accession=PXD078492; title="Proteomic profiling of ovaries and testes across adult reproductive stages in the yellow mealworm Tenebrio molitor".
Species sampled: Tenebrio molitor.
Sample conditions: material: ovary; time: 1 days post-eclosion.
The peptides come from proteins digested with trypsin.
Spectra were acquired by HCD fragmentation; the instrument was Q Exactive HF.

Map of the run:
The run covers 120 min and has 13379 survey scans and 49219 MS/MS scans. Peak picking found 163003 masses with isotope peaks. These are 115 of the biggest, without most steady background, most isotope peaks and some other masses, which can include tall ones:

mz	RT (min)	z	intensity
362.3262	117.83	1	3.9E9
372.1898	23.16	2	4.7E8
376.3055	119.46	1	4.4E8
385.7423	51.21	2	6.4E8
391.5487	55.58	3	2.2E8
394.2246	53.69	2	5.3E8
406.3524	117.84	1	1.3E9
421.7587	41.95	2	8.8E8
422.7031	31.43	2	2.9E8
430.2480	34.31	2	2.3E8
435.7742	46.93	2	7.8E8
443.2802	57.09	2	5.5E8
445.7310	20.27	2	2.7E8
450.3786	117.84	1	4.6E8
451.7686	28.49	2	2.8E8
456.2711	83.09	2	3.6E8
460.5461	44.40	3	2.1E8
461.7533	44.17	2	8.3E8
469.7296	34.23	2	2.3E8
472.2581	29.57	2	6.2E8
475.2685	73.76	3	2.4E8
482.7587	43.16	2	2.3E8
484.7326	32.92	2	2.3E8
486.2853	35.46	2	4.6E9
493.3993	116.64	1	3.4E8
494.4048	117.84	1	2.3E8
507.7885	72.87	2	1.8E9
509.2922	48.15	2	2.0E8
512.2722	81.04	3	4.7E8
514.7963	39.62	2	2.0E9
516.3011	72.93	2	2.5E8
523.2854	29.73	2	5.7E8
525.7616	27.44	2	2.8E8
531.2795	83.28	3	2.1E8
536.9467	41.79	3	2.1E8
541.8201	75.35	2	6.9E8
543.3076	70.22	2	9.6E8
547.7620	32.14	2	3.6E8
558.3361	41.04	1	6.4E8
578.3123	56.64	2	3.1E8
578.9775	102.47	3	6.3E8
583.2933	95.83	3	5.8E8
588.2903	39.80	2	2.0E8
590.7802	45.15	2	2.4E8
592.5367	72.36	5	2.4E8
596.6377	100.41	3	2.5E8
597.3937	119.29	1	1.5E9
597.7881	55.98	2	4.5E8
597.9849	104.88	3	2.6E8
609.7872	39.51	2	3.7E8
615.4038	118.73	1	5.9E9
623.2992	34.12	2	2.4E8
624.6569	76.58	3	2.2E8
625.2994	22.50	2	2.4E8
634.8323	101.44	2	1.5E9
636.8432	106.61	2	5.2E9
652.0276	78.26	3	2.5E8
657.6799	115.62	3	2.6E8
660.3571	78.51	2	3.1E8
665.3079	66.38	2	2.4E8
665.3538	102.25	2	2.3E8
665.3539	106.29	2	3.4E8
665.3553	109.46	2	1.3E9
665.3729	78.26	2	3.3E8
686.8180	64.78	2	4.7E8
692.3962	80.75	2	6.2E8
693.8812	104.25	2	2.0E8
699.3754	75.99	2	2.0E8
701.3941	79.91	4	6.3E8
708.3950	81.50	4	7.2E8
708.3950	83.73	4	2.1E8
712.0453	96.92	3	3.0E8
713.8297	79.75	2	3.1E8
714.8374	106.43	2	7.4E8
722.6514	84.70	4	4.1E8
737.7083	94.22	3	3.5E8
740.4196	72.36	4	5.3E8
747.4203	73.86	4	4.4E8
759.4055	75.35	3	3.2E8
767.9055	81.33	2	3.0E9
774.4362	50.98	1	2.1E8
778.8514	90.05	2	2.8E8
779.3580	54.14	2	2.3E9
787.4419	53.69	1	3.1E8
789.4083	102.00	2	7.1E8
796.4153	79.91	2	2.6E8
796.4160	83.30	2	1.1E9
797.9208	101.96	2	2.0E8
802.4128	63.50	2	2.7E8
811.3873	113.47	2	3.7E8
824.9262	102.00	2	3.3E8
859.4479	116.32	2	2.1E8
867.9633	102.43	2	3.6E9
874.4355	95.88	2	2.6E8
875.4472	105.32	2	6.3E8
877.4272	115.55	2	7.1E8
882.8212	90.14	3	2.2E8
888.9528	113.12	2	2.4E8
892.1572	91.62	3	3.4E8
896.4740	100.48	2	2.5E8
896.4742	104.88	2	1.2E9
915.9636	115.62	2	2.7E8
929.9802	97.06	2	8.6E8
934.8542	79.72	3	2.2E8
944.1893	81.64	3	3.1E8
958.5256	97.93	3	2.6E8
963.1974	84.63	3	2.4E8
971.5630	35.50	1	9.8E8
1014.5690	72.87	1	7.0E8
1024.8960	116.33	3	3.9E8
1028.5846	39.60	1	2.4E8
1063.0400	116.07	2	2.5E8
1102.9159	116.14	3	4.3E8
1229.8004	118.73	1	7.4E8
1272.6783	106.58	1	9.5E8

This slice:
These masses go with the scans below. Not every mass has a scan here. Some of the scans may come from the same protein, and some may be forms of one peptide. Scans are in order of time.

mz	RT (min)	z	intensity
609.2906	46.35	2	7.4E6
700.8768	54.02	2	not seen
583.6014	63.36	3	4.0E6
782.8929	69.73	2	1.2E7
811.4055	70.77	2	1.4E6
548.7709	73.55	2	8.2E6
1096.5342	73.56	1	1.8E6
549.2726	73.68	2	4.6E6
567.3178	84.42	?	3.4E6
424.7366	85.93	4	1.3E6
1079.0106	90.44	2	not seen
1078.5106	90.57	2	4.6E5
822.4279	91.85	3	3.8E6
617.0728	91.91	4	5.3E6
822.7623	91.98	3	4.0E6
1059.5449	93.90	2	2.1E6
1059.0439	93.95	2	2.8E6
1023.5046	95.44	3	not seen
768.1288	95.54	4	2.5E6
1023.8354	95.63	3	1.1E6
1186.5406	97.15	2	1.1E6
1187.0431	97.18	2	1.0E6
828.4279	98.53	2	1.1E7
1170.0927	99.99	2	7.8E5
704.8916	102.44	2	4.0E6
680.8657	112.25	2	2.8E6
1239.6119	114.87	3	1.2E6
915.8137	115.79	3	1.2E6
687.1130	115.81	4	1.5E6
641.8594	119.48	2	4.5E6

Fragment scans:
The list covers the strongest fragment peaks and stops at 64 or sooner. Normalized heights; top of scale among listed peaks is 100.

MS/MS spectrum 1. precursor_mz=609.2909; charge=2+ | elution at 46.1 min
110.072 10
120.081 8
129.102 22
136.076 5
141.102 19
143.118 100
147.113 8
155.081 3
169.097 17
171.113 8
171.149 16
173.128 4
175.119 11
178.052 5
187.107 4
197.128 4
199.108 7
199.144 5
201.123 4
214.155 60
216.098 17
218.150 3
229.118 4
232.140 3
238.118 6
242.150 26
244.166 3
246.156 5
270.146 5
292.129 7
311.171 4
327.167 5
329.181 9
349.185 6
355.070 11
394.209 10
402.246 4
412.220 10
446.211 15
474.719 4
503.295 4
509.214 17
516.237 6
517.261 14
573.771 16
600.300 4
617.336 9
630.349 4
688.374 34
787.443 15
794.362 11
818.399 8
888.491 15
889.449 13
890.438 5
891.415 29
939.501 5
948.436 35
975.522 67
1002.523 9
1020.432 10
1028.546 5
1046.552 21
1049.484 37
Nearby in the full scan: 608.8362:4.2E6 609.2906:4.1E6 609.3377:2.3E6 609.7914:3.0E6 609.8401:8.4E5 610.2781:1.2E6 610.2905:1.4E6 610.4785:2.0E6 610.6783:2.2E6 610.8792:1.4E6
Likeliest peptide: APTGPWVC[Carbamidomethyl]SSR
Conf.: 0.99
Competing matches: nothing close
Protein: WAP domain-containing protein (GEV33_004889, A0A8J6HPD8)
Peak identities: 141.10 = a2 | 169.10 = b2 | 175.12 = y1 | 242.15 = a3 | 270.15 = b3 | 327.17 = b4 | 349.19 = y3 | 446.21 = y7++ | 474.72 = y8++ | 509.21 = y4 | 516.24 = y9-H2O++ | 573.77 = y10++ | 794.36 = y6 | 891.42 = y7 | 948.44 = y8 | 1049.48 = y9

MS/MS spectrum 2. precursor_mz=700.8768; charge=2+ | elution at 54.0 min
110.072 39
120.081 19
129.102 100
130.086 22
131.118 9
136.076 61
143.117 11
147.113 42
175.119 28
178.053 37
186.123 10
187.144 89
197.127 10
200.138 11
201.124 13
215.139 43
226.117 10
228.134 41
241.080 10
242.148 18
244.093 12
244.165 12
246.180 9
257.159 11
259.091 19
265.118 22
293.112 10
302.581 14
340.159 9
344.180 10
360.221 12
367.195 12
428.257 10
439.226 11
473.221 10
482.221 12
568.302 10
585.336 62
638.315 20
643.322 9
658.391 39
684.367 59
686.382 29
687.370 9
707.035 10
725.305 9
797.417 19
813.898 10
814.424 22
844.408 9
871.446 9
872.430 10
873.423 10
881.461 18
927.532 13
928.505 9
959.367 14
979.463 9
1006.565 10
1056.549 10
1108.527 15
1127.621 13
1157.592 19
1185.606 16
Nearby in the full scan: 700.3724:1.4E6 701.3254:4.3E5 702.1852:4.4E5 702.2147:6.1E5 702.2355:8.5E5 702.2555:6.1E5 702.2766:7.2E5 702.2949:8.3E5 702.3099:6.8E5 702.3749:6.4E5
Likeliest peptide: TLEELQTPQNVK via the M+1 peak
Conf.: 0.99
Competing matches: nothing close
Protein: Protein C10 (GEV33_007148, A0A8J6HJ80)
Peak identities: 129.10 = y1-H2O | 130.09 = y1-NH3 | 147.11 = y1 | 187.14 = a2 | 197.13 = b2-H2O | 215.14 = b2 | 246.18 = y2 | 340.16 = internal PQN | 344.18 = b3 | 360.22 = y3 | 439.23 = internal PQNV | 473.22 = b4 | 568.30 = b5-H2O | 585.34 = y5 | 686.38 = y6 | 797.42 = b7-H2O | 927.53 = y8 | 1056.55 = y9 | 1185.61 = y10

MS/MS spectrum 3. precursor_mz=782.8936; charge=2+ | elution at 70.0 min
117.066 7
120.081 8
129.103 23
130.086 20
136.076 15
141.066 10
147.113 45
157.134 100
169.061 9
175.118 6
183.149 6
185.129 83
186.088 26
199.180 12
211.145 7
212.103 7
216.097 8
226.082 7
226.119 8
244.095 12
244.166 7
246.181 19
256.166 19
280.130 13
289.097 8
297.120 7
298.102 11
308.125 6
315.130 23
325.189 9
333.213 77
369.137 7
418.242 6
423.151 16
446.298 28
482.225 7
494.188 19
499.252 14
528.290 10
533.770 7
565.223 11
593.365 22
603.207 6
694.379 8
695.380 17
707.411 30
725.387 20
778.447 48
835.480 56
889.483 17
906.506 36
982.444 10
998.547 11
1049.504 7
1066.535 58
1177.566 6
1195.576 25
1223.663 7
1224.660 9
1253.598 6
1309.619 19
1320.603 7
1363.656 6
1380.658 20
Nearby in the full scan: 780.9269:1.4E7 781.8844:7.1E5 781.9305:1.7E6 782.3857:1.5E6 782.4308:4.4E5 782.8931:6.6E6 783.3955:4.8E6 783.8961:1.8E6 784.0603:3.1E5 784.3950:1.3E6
Likeliest peptide: AIANEC[Carbamidomethyl]QANFISVK
Conf.: 0.99
Competing matches: nothing close
Protein: vesicle-fusing ATPase (GEV33_014210, A0A8J6L4Z2)
Peak identities: 120.08 = imm F | 129.10 = y1-H2O | 130.09 = y1-NH3 | 147.11 = y1 | 157.13 = a2 | 185.13 = b2 | 186.09 = internal AN | 216.10 = internal NE-CO | 226.08 = internal NE-H2O | 244.10 = internal NE | 246.18 = y2 | 256.17 = b3 | 289.10 = internal C[Carbamidomethyl]Q | 297.12 = internal ANE-H2O | 315.13 = internal ANE | 333.21 = y3 | 446.30 = y4 | 482.23 = b5-NH3 | 499.25 = b5 | 533.77 = y9++ | 593.37 = y5 | 707.41 = y6 | 778.45 = y7 | 889.48 = y8-NH3 | 906.51 = y8 | 1049.50 = y9-NH3 | 1066.54 = y9 | 1177.57 = y10-H2O | 1195.58 = y10 | 1309.62 = y11 | 1380.66 = y12

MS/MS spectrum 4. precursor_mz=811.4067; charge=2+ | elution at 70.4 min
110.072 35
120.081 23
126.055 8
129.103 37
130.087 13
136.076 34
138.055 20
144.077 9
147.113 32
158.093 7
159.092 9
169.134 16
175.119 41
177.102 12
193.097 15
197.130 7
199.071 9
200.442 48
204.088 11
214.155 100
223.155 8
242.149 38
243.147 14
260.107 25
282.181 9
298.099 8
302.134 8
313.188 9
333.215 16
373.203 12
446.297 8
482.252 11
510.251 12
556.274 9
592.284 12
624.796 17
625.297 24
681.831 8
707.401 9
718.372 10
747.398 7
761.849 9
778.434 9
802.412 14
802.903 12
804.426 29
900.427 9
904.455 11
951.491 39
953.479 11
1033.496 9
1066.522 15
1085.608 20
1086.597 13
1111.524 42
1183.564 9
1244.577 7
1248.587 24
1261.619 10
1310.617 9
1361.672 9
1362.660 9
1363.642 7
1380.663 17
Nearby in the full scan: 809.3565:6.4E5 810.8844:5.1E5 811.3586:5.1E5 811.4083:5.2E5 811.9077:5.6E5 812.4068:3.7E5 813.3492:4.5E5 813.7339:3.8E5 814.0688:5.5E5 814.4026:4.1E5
Relative to scan 3, the neutral mass is about 57.03 Da heavier. The peaks in common include scan 3's y1, y3, y4, y6, y7, y9 and y12. Moved by the same mass: scan 3's b2 to 242.15, b3 to 313.19, b5 to 556.27.
Likeliest peptide: [Carbamidomethyl]-AIANEC[Carbamidomethyl]QANFISVK
Conf.: 0.60
Competing matches: something else, probability 0.40
Protein: vesicle-fusing ATPase (GEV33_014210, A0A8J6L4Z2), if the peptide is right
Peak identities: 120.08 = imm F | 129.10 = y1-H2O | 130.09 = y1-NH3 | 147.11 = y1 | 214.16 = a2 | 242.15 = b2 | 313.19 = b3 | 333.22 = y3 | 446.30 = y4 | 556.27 = b5 | 681.83 = y12-H2O++ | 707.40 = y6 | 778.43 = y7 | 802.41 = parent-H2O++ | 802.90 = parent-NH3++ | 1066.52 = y9 | 1362.66 = y12-H2O | 1363.64 = y12-NH3 | 1380.66 = y12

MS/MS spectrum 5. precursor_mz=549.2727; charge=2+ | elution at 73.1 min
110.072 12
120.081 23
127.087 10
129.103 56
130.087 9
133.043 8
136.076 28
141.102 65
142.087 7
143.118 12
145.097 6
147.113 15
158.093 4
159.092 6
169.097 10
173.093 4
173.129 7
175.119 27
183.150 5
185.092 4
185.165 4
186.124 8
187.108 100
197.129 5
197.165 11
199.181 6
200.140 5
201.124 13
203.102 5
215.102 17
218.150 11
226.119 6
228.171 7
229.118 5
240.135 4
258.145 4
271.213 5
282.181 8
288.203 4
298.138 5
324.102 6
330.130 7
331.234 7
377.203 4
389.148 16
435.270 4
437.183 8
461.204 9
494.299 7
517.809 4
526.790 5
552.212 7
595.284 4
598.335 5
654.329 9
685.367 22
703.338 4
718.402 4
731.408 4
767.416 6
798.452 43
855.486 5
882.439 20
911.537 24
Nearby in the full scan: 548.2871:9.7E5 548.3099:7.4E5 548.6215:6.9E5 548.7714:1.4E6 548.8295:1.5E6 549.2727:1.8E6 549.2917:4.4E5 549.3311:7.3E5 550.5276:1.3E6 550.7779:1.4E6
Likeliest peptide: DVDLC[Carbamidomethyl]YIAK via the M+1 peak
Conf.: 0.99
Competing matches: nothing close
Protein: vesicle-fusing ATPase (GEV33_014210, A0A8J6L4Z2)
Peak identities: 129.10 = y1-H2O | 130.09 = y1-NH3 | 133.04 = imm C(cam) | 136.08 = imm Y | 147.11 = y1 | 187.11 = a2 | 200.14 = y2-H2O | 201.12 = y2-NH3 | 215.10 = b2 | 218.15 = y2 | 330.13 = b3 | 331.23 = y3 | 389.15 = internal DLC[Carbamidomethyl] | 437.18 = internal LC[Carbamidomethyl]Y | 494.30 = y4 | 552.21 = internal DLC[Carbamidomethyl]Y | 654.33 = y5 | 767.42 = y6 | 882.44 = y7

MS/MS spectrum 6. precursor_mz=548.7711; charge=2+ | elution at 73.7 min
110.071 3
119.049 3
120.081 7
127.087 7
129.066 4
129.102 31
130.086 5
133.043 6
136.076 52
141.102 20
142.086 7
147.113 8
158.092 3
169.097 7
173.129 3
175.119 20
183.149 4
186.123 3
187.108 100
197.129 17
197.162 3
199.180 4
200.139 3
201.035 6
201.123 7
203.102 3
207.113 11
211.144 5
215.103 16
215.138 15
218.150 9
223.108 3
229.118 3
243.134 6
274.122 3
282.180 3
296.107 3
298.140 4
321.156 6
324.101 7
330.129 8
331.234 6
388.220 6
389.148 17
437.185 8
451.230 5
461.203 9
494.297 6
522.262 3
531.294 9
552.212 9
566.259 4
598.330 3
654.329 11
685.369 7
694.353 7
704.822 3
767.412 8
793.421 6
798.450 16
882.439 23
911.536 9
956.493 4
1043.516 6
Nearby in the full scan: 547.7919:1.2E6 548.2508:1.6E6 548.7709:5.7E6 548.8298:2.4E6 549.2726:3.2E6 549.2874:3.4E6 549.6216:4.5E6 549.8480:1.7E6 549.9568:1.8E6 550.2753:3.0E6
Likeliest peptide: DVDLC[Carbamidomethyl]YIAK
Conf.: 0.99
Competing matches: nothing close
Protein: vesicle-fusing ATPase (GEV33_014210, A0A8J6L4Z2)
Peak identities: 129.10 = y1-H2O | 130.09 = y1-NH3 | 133.04 = imm C(cam) | 136.08 = imm Y | 147.11 = y1 | 187.11 = a2 | 200.14 = y2-H2O | 201.12 = y2-NH3 | 215.10 = b2 | 218.15 = y2 | 229.12 = internal DL | 274.12 = internal LC[Carbamidomethyl] | 296.11 = internal C[Carbamidomethyl]Y-CO | 324.10 = internal C[Carbamidomethyl]Y | 330.13 = b3 | 331.23 = y3 | 389.15 = internal DLC[Carbamidomethyl] | 437.19 = internal LC[Carbamidomethyl]Y | 494.30 = y4 | 552.21 = internal DLC[Carbamidomethyl]Y | 654.33 = y5 | 767.41 = y6 | 882.44 = y7

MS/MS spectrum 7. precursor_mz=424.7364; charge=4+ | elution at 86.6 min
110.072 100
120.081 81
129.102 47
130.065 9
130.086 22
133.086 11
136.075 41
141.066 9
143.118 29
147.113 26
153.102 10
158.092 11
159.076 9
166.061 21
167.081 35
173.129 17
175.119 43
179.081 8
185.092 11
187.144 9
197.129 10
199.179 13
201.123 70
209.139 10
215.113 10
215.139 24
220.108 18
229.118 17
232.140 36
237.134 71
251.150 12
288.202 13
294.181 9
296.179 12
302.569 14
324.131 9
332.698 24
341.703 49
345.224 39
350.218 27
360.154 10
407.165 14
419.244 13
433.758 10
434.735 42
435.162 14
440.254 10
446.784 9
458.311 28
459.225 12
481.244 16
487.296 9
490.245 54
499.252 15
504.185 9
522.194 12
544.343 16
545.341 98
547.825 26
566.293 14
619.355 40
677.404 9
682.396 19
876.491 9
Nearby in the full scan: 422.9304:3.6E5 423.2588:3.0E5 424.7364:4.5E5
Likeliest peptide: EMVELPLRHPSLFK
Conf.: 0.90
Competing matches: nothing close
Protein: vesicle-fusing ATPase (GEV33_014210, A0A8J6L4Z2)
Peak identities: 110.07 = imm H | 120.08 = imm F | 129.10 = y1-H2O | 130.09 = y1-NH3 | 147.11 = y1 | 294.18 = y2 | 296.18 = y5++ | 360.15 = b3 | 433.76 = y7-H2O++ | 547.83 = y9++
Likely interfering peptide: VHITDKLISLEGEHSIIGR, charge 5, m/z 424.24; its peaks: 175.12 = y1 | 232.14 = y2 | 237.13 = b2 | 345.22 = y3 | 350.22 = b3 | 458.31 = y4 | 545.34 = y5 | 566.29 = b5 | 682.40 = y6

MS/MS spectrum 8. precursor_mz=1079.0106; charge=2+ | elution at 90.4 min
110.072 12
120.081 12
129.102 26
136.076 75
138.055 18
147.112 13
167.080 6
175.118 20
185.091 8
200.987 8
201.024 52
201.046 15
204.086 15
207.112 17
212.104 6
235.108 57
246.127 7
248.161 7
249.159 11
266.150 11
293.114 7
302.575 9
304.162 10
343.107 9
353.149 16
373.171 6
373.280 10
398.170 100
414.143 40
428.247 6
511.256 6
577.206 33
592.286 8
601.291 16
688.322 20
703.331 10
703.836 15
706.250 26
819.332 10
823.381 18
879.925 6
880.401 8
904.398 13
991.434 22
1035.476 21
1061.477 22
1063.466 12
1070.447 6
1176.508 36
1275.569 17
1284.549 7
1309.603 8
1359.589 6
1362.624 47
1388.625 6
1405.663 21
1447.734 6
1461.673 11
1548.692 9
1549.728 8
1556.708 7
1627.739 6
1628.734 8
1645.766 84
Likeliest peptide: AYYLPSVSVNASSESPAEER via the M+1 peak
Conf.: 0.99
Competing matches: nothing close
Protein: Protein C10 (GEV33_007148, A0A8J6HJ80)
Peak identities: 136.08 = imm Y | 167.08 = internal PS-H2O | 175.12 = y1 | 185.09 = internal PS | 207.11 = a2 | 235.11 = b2 | 304.16 = y2 | 398.17 = b3 | 511.26 = b4 | 601.29 = y5 | 688.32 = y6 | 823.38 = y16++ | 879.93 = y17++ | 904.40 = y8 | 991.43 = y9 | 1176.51 = y11 | 1275.57 = y12 | 1362.62 = y13 | 1461.67 = y14 | 1548.69 = y15 | 1627.74 = y16-H2O | 1628.73 = y16-NH3 | 1645.77 = y16

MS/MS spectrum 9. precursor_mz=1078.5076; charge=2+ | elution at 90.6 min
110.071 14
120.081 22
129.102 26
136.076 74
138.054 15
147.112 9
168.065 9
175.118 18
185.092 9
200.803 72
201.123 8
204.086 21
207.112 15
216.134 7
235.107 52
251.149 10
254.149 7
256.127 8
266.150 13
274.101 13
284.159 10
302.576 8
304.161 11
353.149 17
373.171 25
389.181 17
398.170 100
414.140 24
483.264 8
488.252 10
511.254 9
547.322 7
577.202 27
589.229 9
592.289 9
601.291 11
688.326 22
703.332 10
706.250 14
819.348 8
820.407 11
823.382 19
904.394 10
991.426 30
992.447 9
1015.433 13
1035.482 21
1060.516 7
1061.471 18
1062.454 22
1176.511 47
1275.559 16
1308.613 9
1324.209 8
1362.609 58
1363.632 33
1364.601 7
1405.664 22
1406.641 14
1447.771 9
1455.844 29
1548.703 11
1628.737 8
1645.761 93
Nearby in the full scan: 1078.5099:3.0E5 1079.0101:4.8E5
Likeliest peptide: AYYLPSVSVNASSESPAEER
Conf.: 0.99
Competing matches: nothing close
Protein: Protein C10 (GEV33_007148, A0A8J6HJ80)
Peak identities: 136.08 = imm Y | 175.12 = y1 | 185.09 = internal PS | 207.11 = a2 | 235.11 = b2 | 256.13 = internal SPA | 266.15 = internal PSV-H2O | 284.16 = internal PSV | 304.16 = y2 | 398.17 = b3 | 511.25 = b4 | 601.29 = y5 | 688.33 = y6 | 823.38 = y16++ | 904.39 = y8 | 991.43 = y9 | 1176.51 = y11 | 1362.61 = y13 | 1548.70 = y15 | 1628.74 = y16-NH3 | 1645.76 = y16

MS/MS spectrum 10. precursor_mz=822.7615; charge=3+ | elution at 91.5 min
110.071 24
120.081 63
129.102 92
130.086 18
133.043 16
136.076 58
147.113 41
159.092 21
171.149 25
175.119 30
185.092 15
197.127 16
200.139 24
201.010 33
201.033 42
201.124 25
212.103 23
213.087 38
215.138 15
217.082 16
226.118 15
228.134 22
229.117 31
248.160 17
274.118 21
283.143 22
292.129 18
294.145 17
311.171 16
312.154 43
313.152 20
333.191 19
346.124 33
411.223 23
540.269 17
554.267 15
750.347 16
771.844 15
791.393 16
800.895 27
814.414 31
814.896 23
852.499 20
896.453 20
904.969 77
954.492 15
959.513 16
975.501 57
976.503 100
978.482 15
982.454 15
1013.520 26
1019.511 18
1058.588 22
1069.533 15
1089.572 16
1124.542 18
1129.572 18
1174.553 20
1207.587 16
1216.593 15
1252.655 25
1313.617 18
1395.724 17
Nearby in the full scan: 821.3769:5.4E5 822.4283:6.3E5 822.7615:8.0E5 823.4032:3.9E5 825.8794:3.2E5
Likeliest peptide: ETVVEVPNTTWEDIGGLHNVKK via the M+1 peak
Conf.: 0.60
Competing matches: something else, probability 0.40
Protein: vesicle-fusing ATPase (GEV33_014210, A0A8J6L4Z2), if the peptide is right
Peak identities: 110.07 = imm H | 129.10 = y1-H2O | 130.09 = y1-NH3 | 147.11 = y1 | 159.09 = imm W | 213.09 = b2-H2O | 228.13 = internal IGG | 311.17 = internal VPN | 312.15 = b3-H2O | 411.22 = b4-H2O | 540.27 = b5-H2O | 852.50 = y8 | 896.45 = y16-NH3++ | 904.97 = y16++ | 954.49 = y17++ | 1395.72 = y12

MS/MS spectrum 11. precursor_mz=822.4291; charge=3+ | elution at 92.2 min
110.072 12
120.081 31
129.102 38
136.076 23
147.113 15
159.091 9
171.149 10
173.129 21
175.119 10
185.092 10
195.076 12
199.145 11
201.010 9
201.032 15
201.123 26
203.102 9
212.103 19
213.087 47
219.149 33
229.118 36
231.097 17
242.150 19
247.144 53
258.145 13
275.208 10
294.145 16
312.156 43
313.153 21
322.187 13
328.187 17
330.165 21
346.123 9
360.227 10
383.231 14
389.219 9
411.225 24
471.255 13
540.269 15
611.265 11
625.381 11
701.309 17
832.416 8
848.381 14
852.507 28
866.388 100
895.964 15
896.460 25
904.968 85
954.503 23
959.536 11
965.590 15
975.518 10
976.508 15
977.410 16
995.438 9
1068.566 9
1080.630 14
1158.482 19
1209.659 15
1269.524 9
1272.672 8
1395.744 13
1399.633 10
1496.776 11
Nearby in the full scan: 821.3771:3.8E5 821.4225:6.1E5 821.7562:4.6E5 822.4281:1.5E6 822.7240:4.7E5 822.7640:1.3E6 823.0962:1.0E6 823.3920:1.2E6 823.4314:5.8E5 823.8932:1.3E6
Likeliest peptide: ETVVEVPNTTWEDIGGLHNVKK
Conf.: 0.99
Competing matches: nothing close
Protein: vesicle-fusing ATPase (GEV33_014210, A0A8J6L4Z2)
Peak identities: 110.07 = imm H | 129.10 = y1-H2O | 147.11 = y1 | 159.09 = imm W | 203.10 = a2 | 213.09 = b2-H2O | 231.10 = b2 | 275.21 = y2 | 312.16 = b3-H2O | 313.15 = internal PNT | 328.19 = internal VVE | 330.17 = b3 | 411.23 = b4-H2O | 540.27 = b5-H2O | 625.38 = y5 | 852.51 = y8 | 895.96 = y16-H2O++ | 896.46 = y16-NH3++ | 904.97 = y16++ | 954.50 = y17++ | 965.59 = y9 | 1068.57 = y19++ | 1209.66 = y11 | 1395.74 = y12 | 1496.78 = y13

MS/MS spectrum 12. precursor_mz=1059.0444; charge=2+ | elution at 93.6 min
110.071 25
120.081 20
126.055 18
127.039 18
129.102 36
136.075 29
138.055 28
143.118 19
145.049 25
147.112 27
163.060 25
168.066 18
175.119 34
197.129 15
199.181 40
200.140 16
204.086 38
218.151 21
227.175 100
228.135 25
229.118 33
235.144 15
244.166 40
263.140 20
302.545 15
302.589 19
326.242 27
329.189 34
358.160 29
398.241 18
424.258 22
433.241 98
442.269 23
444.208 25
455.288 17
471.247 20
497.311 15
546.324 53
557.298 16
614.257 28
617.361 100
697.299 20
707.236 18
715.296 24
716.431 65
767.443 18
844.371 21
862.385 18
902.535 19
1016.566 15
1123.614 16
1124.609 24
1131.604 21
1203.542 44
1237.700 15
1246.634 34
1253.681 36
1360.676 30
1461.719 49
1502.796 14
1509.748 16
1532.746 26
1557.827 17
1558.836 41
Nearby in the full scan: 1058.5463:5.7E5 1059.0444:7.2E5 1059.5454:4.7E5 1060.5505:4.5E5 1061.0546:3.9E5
Likeliest peptide: LLVEEATNDDNSVVALSQAK via the M+1 peak
Conf.: 0.99
Competing matches: nothing close
Protein: vesicle-fusing ATPase (GEV33_014210, A0A8J6L4Z2)
Peak identities: 129.10 = y1-H2O | 147.11 = y1 | 199.18 = a2 | 200.14 = y2-H2O | 218.15 = y2 | 227.18 = b2 | 229.12 = internal VE | 326.24 = b3 | 358.16 = internal VEE | 433.24 = y4 | 455.29 = b4 | 471.25 = internal LVEE | 546.32 = y5 | 557.30 = y11-H2O++ | 617.36 = y6 | 716.43 = y7 | 902.54 = y9 | 1016.57 = y10 | 1131.60 = y11 | 1246.63 = y12 | 1360.68 = y13 | 1461.72 = y14 | 1532.75 = y15

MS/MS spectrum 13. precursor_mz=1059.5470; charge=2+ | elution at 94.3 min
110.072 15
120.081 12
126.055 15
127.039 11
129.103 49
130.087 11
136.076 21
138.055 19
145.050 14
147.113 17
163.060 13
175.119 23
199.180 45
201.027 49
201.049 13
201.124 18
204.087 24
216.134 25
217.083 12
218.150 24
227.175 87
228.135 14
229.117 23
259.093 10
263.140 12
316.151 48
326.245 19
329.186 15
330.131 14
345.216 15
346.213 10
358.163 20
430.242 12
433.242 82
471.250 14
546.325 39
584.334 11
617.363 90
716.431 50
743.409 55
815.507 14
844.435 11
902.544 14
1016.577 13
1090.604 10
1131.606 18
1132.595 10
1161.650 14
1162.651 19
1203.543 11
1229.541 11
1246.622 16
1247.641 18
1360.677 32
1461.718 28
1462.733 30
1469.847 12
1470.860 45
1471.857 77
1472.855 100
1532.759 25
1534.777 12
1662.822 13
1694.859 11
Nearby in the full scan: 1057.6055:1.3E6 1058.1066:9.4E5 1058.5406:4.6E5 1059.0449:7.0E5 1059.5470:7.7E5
Likeliest peptide: LLVEEATNDDNSVVALSQAK via the M+2 peak
Conf.: 0.99
Competing matches: nothing close
Protein: vesicle-fusing ATPase (GEV33_014210, A0A8J6L4Z2)
Peak identities: 129.10 = y1-H2O | 130.09 = y1-NH3 | 147.11 = y1 | 199.18 = a2 | 201.12 = y2-NH3 | 218.15 = y2 | 227.18 = b2 | 229.12 = internal VE | 259.09 = internal EE | 326.25 = b3 | 329.19 = y3-NH3 | 330.13 = internal EEA | 346.21 = y3 | 358.16 = internal VEE | 433.24 = y4 | 546.33 = y5 | 584.33 = b5 | 617.36 = y6 | 716.43 = y7 | 815.51 = y8 | 902.54 = y9 | 1016.58 = y10 | 1131.61 = y11 | 1246.62 = y12 | 1360.68 = y13 | 1461.72 = y14 | 1462.73 = y14 isotope | 1532.76 = y15

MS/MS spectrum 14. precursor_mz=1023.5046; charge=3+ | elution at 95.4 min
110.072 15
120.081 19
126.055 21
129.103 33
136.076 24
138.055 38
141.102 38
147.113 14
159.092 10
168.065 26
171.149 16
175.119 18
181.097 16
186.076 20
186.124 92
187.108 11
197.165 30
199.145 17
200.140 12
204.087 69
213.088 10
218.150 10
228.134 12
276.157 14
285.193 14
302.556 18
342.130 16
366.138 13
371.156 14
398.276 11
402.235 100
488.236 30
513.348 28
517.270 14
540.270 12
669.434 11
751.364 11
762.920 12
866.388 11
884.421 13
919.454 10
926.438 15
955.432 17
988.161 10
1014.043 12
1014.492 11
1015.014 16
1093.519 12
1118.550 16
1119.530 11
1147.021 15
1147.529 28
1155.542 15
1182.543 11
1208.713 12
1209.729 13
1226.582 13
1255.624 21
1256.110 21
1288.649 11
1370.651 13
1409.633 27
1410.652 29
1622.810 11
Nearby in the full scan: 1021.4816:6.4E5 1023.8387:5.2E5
Likeliest peptide: VVETEPSPYC[Carbamidomethyl]IVAPDTVIHC[Carbamidomethyl]DGDPIKR via the M+1 peak
Conf.: 0.60
Competing matches: something else, probability 0.40
Protein: vesicle-fusing ATPase (GEV33_014210, A0A8J6L4Z2), if the peptide is right
Peak identities: 110.07 = imm H | 136.08 = imm Y | 171.15 = a2 | 175.12 = y1 | 199.15 = b2 | 200.14 = y3-NH3++ | 513.35 = y4 | 540.27 = b5-H2O | 1255.62 = y22++ | 1370.65 = y24++ | 1622.81 = y14

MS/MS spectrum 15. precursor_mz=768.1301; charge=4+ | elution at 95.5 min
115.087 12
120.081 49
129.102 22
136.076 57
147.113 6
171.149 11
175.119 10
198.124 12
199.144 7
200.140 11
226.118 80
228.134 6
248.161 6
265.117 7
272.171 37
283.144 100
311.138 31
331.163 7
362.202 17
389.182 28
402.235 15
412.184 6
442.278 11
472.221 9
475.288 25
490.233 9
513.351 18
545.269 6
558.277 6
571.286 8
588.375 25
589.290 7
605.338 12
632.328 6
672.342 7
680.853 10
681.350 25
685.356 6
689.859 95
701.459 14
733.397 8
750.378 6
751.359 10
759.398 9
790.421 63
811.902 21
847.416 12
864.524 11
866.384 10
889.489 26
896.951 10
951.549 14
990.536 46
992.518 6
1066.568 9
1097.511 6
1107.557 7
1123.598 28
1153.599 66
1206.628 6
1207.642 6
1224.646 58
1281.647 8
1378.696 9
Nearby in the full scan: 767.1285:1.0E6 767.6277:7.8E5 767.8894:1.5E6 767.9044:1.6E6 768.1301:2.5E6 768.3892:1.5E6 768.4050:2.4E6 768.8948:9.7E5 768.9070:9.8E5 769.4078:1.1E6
Likeliest peptide: VVETEPSPYC[Carbamidomethyl]IVAPDTVIHC[Carbamidomethyl]DGDPIKR via the M+2 peak
Conf.: 0.90
Competing matches: nothing close
Protein: vesicle-fusing ATPase (GEV33_014210, A0A8J6L4Z2)
Peak identities: 136.08 = imm Y | 171.15 = a2 | 175.12 = y1 | 199.14 = b2 | 200.14 = y3-NH3++ | 472.22 = y8-NH3++ | 513.35 = y4 | 558.28 = b5 | 811.90 = y14++ | 847.42 = y15++ | 896.95 = y16++ | 1097.51 = y9

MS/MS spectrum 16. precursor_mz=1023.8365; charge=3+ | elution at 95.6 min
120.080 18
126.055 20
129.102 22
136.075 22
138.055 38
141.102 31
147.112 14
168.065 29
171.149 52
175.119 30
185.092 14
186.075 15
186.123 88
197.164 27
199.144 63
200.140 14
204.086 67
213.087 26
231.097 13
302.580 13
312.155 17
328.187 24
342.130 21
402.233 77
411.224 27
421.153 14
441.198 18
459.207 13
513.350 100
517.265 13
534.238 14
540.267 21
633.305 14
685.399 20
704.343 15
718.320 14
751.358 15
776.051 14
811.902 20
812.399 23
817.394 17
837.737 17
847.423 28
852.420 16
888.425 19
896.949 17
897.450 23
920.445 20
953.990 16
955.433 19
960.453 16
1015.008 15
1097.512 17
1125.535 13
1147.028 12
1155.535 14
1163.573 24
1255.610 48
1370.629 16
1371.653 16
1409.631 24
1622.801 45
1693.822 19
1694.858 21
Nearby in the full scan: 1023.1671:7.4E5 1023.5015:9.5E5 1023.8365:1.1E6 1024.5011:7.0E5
Likeliest peptide: VVETEPSPYC[Carbamidomethyl]IVAPDTVIHC[Carbamidomethyl]DGDPIKR via the M+2 peak
Conf.: 0.90
Competing matches: nothing close
Protein: vesicle-fusing ATPase (GEV33_014210, A0A8J6L4Z2)
Peak identities: 136.08 = imm Y | 171.15 = a2 | 175.12 = y1 | 199.14 = b2 | 200.14 = y3-NH3++ | 328.19 = b3 | 411.22 = b4-H2O | 421.15 = internal PYC[Carbamidomethyl] | 459.21 = internal VETE | 513.35 = y4 | 534.24 = internal PYC[Carbamidomethyl]I | 540.27 = b5-H2O | 633.31 = internal PYC[Carbamidomethyl]IV | 685.40 = y6 | 704.34 = internal PYC[Carbamidomethyl]IVA | 718.32 = internal PSPYC[Carbamidomethyl]I | 811.90 = y14++ | 812.40 = y14++ isotope | 847.42 = y15++ | 896.95 = y16++ | 897.45 = y16++ isotope | 960.45 = y8 | 1097.51 = y9 | 1125.54 = b20-H2O++ | 1163.57 = y20++ | 1255.61 = y22++ | 1622.80 = y14 | 1693.82 = y15

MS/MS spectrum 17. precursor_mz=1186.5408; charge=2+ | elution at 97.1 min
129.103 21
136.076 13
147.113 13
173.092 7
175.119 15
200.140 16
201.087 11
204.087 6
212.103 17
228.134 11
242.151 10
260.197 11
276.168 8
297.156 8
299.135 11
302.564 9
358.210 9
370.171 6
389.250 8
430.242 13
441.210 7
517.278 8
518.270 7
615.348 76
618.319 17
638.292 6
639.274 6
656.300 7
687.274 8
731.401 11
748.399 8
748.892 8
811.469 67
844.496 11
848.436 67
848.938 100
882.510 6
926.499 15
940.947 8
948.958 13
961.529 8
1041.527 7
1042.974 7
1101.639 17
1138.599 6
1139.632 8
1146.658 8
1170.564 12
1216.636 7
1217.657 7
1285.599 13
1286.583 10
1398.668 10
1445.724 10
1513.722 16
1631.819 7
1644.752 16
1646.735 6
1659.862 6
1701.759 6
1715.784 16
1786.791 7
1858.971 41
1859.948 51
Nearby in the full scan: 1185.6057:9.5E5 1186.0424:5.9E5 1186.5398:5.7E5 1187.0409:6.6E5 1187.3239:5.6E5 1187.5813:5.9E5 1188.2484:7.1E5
Likeliest peptide: ATNPNSAAMDLDEDDPVPEITR via the M+1 peak
Conf.: 0.99
Competing matches: nothing close
Protein: vesicle-fusing ATPase (GEV33_014210, A0A8J6L4Z2)
Peak identities: 173.09 = b2 | 175.12 = y1 | 276.17 = y2 | 299.14 = internal PNS | 370.17 = internal PNSA | 389.25 = y3 | 441.21 = internal PNSAA | 615.35 = y5 | 638.29 = b7-H2O | 639.27 = b7-NH3 | 656.30 = b7 | 811.47 = y7 | 926.50 = y8 | 1041.53 = y9 | 1042.97 = y19++ | 1170.56 = y10 | 1285.60 = y11 | 1398.67 = y12 | 1513.72 = y13 | 1644.75 = y14 | 1715.78 = y15 | 1786.79 = y16

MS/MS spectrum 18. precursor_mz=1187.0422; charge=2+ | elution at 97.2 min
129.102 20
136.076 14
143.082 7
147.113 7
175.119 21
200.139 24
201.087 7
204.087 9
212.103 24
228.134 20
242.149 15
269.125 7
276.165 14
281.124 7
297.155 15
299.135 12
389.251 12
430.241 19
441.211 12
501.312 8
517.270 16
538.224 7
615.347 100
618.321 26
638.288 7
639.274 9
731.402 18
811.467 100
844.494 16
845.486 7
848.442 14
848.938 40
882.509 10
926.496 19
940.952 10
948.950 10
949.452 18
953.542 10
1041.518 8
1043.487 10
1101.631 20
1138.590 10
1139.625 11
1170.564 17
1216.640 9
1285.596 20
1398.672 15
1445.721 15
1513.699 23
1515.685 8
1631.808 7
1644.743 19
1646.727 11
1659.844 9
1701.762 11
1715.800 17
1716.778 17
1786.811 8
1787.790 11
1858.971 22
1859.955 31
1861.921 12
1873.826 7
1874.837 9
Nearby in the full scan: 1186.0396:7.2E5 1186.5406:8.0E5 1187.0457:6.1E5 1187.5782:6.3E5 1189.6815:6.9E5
Likeliest peptide: ATNPNSAAMDLDEDDPVPEITR via the M+2 peak
Conf.: 0.99
Competing matches: nothing close
Protein: vesicle-fusing ATPase (GEV33_014210, A0A8J6L4Z2)
Peak identities: 175.12 = y1 | 269.13 = b3-H2O | 276.17 = y2 | 281.12 = internal PNS-H2O | 299.14 = internal PNS | 389.25 = y3 | 441.21 = internal PNSAA | 615.35 = y5 | 638.29 = b7-H2O | 639.27 = b7-NH3 | 811.47 = y7 | 926.50 = y8 | 1041.52 = y9 | 1170.56 = y10 | 1285.60 = y11 | 1398.67 = y12 | 1513.70 = y13 | 1644.74 = y14 | 1786.81 = y16

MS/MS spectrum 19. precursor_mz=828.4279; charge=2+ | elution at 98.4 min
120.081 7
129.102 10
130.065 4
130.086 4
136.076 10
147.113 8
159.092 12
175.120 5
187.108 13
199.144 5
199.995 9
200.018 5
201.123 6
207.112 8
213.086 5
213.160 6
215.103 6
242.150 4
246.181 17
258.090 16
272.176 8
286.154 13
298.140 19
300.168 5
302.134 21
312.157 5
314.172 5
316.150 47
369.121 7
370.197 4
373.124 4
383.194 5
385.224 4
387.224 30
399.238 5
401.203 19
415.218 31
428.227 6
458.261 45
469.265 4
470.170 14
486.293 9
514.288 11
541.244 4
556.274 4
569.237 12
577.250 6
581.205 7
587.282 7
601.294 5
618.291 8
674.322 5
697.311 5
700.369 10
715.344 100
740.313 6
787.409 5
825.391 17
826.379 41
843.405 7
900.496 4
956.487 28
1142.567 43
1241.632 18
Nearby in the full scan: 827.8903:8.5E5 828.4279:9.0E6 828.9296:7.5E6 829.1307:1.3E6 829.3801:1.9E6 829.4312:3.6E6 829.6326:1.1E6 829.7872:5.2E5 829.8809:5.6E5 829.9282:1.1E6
Likeliest peptide: LSDVVWIQPC[Carbamidomethyl]PDVK
Conf.: 0.99
Competing matches: nothing close
Protein: vesicle-fusing ATPase (GEV33_014210, A0A8J6L4Z2)
Peak identities: 129.10 = y1-H2O | 130.09 = y1-NH3 | 147.11 = y1 | 159.09 = imm W | 187.11 = internal DV-CO | 199.14 = internal VV | 201.12 = b2 | 213.09 = internal PD | 215.10 = internal DV | 242.15 = internal IQ | 246.18 = y2 | 258.09 = internal PC[Carbamidomethyl] | 272.18 = internal WI-CO | 286.15 = internal VW | 298.14 = b3-H2O | 300.17 = internal WI | 302.13 = internal SDV | 312.16 = internal PDV | 314.17 = internal DVV | 316.15 = b3 | 385.22 = internal VVW | 387.22 = a4 | 399.24 = internal VWI | 401.20 = internal SDVV | 415.22 = b4 | 428.23 = internal WIQ | 458.26 = y4 | 470.17 = internal PC[Carbamidomethyl]PD | 486.29 = a5 | 514.29 = b5 | 569.24 = internal PC[Carbamidomethyl]PDV | 618.29 = y5 | 700.37 = b6 | 715.34 = y6 | 825.39 = y7-H2O | 826.38 = y7-NH3 | 843.41 = y7 | 956.49 = y8 | 1142.57 = y9 | 1241.63 = y10

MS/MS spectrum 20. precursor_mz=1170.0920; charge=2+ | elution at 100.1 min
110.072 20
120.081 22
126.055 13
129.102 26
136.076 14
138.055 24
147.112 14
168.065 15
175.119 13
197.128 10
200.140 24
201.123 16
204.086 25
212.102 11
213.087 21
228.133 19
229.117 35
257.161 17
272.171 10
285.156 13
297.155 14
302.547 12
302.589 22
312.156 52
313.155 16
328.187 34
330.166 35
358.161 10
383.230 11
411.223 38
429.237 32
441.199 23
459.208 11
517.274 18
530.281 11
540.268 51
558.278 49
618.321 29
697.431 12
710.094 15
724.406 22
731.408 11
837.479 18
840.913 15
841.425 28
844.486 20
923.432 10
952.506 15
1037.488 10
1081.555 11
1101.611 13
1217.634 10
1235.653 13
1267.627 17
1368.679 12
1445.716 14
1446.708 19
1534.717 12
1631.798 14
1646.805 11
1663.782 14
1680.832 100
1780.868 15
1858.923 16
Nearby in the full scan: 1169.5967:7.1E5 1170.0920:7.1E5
Likeliest peptide: ETVVEVPNTTWEDIGGLHNVK via the M+2 peak
Conf.: 0.99
Competing matches: nothing close
Protein: vesicle-fusing ATPase (GEV33_014210, A0A8J6L4Z2)
Peak identities: 110.07 = imm H | 129.10 = y1-H2O | 147.11 = y1 | 197.13 = internal VP | 201.12 = internal TV | 212.10 = internal PN | 213.09 = b2-H2O | 228.13 = internal IGG | 229.12 = internal VE | 312.16 = b3-H2O | 328.19 = internal VVE | 330.17 = b3 | 358.16 = internal EDI | 411.22 = b4-H2O | 429.24 = b4 | 530.28 = a5 | 540.27 = b5-H2O | 558.28 = b5 | 724.41 = y7 | 837.48 = y8 | 840.91 = y15++ | 952.51 = y9 | 1037.49 = b19-H2O++ | 1081.56 = y10 | 1267.63 = y11 | 1368.68 = y12 | 1663.78 = y15-NH3 | 1680.83 = y15

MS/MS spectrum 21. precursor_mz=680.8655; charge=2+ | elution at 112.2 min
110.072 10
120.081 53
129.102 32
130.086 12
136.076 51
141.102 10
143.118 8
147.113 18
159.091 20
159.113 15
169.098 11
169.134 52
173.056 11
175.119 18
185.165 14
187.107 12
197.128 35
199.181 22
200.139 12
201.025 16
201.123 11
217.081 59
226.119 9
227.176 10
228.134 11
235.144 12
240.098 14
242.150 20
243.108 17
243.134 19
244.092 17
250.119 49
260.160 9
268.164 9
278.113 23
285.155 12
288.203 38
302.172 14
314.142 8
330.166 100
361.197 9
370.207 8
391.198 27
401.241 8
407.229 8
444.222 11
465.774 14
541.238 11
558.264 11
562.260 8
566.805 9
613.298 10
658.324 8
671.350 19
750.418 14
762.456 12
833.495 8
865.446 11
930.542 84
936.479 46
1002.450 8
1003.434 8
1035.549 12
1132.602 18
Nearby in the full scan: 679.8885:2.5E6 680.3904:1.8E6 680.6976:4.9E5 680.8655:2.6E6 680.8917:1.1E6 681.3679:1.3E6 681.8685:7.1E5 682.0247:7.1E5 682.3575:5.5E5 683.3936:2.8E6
Likeliest peptide: no confident match

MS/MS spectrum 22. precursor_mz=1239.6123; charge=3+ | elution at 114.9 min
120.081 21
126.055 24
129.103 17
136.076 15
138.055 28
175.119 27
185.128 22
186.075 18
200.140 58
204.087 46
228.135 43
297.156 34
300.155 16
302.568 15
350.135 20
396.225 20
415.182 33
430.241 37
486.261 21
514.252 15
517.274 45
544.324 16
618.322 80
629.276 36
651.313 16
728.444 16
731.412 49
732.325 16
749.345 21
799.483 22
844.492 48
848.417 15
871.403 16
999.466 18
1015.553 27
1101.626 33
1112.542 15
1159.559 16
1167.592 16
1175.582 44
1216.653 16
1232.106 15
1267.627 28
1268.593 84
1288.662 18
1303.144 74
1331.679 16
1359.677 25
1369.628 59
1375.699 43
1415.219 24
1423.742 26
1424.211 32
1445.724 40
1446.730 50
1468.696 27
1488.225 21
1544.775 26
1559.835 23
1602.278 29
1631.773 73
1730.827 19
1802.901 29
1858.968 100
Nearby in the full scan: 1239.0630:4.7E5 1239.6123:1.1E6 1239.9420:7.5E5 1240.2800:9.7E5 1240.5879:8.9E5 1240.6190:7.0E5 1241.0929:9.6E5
Likeliest peptide: LADDVDLEQIAAETHGHVGADLASLC[Carbamidomethyl]SEAALQQIR
Conf.: 0.99
Competing matches: nothing close
Protein: vesicle-fusing ATPase (GEV33_014210, A0A8J6L4Z2)
Peak identities: 175.12 = y1 | 185.13 = b2 | 228.14 = internal VGA | 300.16 = b3 | 415.18 = b4 | 514.25 = b5 | 544.32 = y4 | 629.28 = b6 | 728.44 = y6 | 799.48 = y7 | 871.40 = b8 | 999.47 = b9 | 1015.55 = y9 | 1112.54 = b10 | 1167.59 = y22++ | 1175.58 = y10 | 1232.11 = y23++ | 1267.63 = y24++ | 1288.66 = y11 | 1303.14 = y25++ | 1359.68 = y26++ | 1375.70 = y12 | 1415.22 = y27-NH3++ | 1446.73 = y13 | 1488.23 = y28++ | 1544.78 = y29++ | 1559.84 = y14 | 1602.28 = y30++ | 1802.90 = y17

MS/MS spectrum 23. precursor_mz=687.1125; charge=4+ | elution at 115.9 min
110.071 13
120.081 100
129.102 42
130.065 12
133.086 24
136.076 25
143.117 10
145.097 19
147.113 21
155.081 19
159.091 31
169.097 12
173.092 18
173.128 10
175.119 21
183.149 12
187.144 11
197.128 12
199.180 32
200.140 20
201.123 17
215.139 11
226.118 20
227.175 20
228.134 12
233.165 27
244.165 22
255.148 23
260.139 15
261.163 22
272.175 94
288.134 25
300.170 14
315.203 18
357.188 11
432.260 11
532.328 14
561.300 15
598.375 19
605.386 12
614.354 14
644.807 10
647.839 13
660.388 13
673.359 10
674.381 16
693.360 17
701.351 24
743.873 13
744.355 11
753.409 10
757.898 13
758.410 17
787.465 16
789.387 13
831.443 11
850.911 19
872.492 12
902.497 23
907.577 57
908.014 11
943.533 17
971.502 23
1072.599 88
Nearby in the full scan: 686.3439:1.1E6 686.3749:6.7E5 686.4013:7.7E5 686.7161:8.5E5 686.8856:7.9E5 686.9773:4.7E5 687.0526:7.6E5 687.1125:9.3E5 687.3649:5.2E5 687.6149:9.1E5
Likeliest peptide: KAFEEADKNSPAIIFIDELDAIAPK
Conf.: 0.90
Competing matches: nothing close
Protein: vesicle-fusing ATPase (GEV33_014210, A0A8J6L4Z2)
Peak identities: 120.08 = imm F | 129.10 = y1-H2O | 147.11 = y1 | 200.14 = b2 | 244.17 = y2 | 315.20 = y3 | 614.35 = y6 | 644.81 = b12++ | 701.35 = b13++ | 757.90 = b14++ | 831.44 = b15++ | 971.50 = y9

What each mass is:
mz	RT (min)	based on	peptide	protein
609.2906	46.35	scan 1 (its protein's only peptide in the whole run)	APTGPWVC[Carbamidomethyl]SSR	WAP domain-containing protein (A0A8J6HPD8) (rests on one peptide)
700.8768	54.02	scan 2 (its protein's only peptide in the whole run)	TLEELQTPQNVK via the M+1 peak	Protein C10 (A0A8J6HJ80) (rests on one peptide)
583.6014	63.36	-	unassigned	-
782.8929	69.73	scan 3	AIANEC[Carbamidomethyl]QANFISVK	vesicle-fusing ATPase (A0A8J6L4Z2)
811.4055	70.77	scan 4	[Carbamidomethyl]-AIANEC[Carbamidomethyl]QANFISVK (uncertain)	vesicle-fusing ATPase (A0A8J6L4Z2), if the peptide is right
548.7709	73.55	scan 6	DVDLC[Carbamidomethyl]YIAK	vesicle-fusing ATPase (A0A8J6L4Z2)
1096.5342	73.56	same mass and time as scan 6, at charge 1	DVDLC[Carbamidomethyl]YIAK	vesicle-fusing ATPase (A0A8J6L4Z2)
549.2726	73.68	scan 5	DVDLC[Carbamidomethyl]YIAK via the M+1 peak	vesicle-fusing ATPase (A0A8J6L4Z2)
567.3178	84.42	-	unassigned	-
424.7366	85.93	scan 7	EMVELPLRHPSLFK	vesicle-fusing ATPase (A0A8J6L4Z2)
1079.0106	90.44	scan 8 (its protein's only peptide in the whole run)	AYYLPSVSVNASSESPAEER via the M+1 peak	Protein C10 (A0A8J6HJ80) (rests on one peptide)
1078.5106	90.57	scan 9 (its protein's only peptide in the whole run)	AYYLPSVSVNASSESPAEER	Protein C10 (A0A8J6HJ80) (rests on one peptide)
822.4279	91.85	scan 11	ETVVEVPNTTWEDIGGLHNVKK	vesicle-fusing ATPase (A0A8J6L4Z2)
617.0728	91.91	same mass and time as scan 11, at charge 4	ETVVEVPNTTWEDIGGLHNVKK	vesicle-fusing ATPase (A0A8J6L4Z2)
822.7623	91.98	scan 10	ETVVEVPNTTWEDIGGLHNVKK via the M+1 peak (uncertain)	vesicle-fusing ATPase (A0A8J6L4Z2), if the peptide is right
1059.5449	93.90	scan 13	LLVEEATNDDNSVVALSQAK via the M+2 peak	vesicle-fusing ATPase (A0A8J6L4Z2)
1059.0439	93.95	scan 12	LLVEEATNDDNSVVALSQAK via the M+1 peak	vesicle-fusing ATPase (A0A8J6L4Z2)
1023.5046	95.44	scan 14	VVETEPSPYC[Carbamidomethyl]IVAPDTVIHC[Carbamidomethyl]DGDPIKR via the M+1 peak (uncertain)	vesicle-fusing ATPase (A0A8J6L4Z2), if the peptide is right
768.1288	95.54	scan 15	VVETEPSPYC[Carbamidomethyl]IVAPDTVIHC[Carbamidomethyl]DGDPIKR via the M+2 peak	vesicle-fusing ATPase (A0A8J6L4Z2)
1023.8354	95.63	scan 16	VVETEPSPYC[Carbamidomethyl]IVAPDTVIHC[Carbamidomethyl]DGDPIKR via the M+2 peak	vesicle-fusing ATPase (A0A8J6L4Z2)
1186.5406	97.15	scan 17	ATNPNSAAMDLDEDDPVPEITR via the M+1 peak	vesicle-fusing ATPase (A0A8J6L4Z2)
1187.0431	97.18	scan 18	ATNPNSAAMDLDEDDPVPEITR via the M+2 peak	vesicle-fusing ATPase (A0A8J6L4Z2)
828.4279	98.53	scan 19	LSDVVWIQPC[Carbamidomethyl]PDVK	vesicle-fusing ATPase (A0A8J6L4Z2)
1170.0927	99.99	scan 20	ETVVEVPNTTWEDIGGLHNVK via the M+2 peak	vesicle-fusing ATPase (A0A8J6L4Z2)
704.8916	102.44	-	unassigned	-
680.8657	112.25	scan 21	unassigned	-
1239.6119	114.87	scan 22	LADDVDLEQIAAETHGHVGADLASLC[Carbamidomethyl]SEAALQQIR	vesicle-fusing ATPase (A0A8J6L4Z2)
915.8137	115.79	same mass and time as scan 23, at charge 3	KAFEEADKNSPAIIFIDELDAIAPK	vesicle-fusing ATPase (A0A8J6L4Z2)
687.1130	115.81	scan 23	KAFEEADKNSPAIIFIDELDAIAPK	vesicle-fusing ATPase (A0A8J6L4Z2)
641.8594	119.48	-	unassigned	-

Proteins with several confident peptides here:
- Scans 2, 8 and 9: 2 peptides of Protein C10 (GEV33_007148, A0A8J6HJ80). These scans cover residues 264-275 and 345-364 of its 368 residues.
- Scans 3, 5, 6, 7, 11, 12, 13, 15, 16, 17, 18, 19, 20, 22 and 23: 11 peptides of vesicle-fusing ATPase (GEV33_014210, A0A8J6L4Z2). These scans cover residues 76-95, 146-159, 215-241, 268-281, 338-362, 440-474, 516-537, 580-593, 719-727 and 764-785 of its 856 residues. Scans 4, 10 and 14 may belong here too.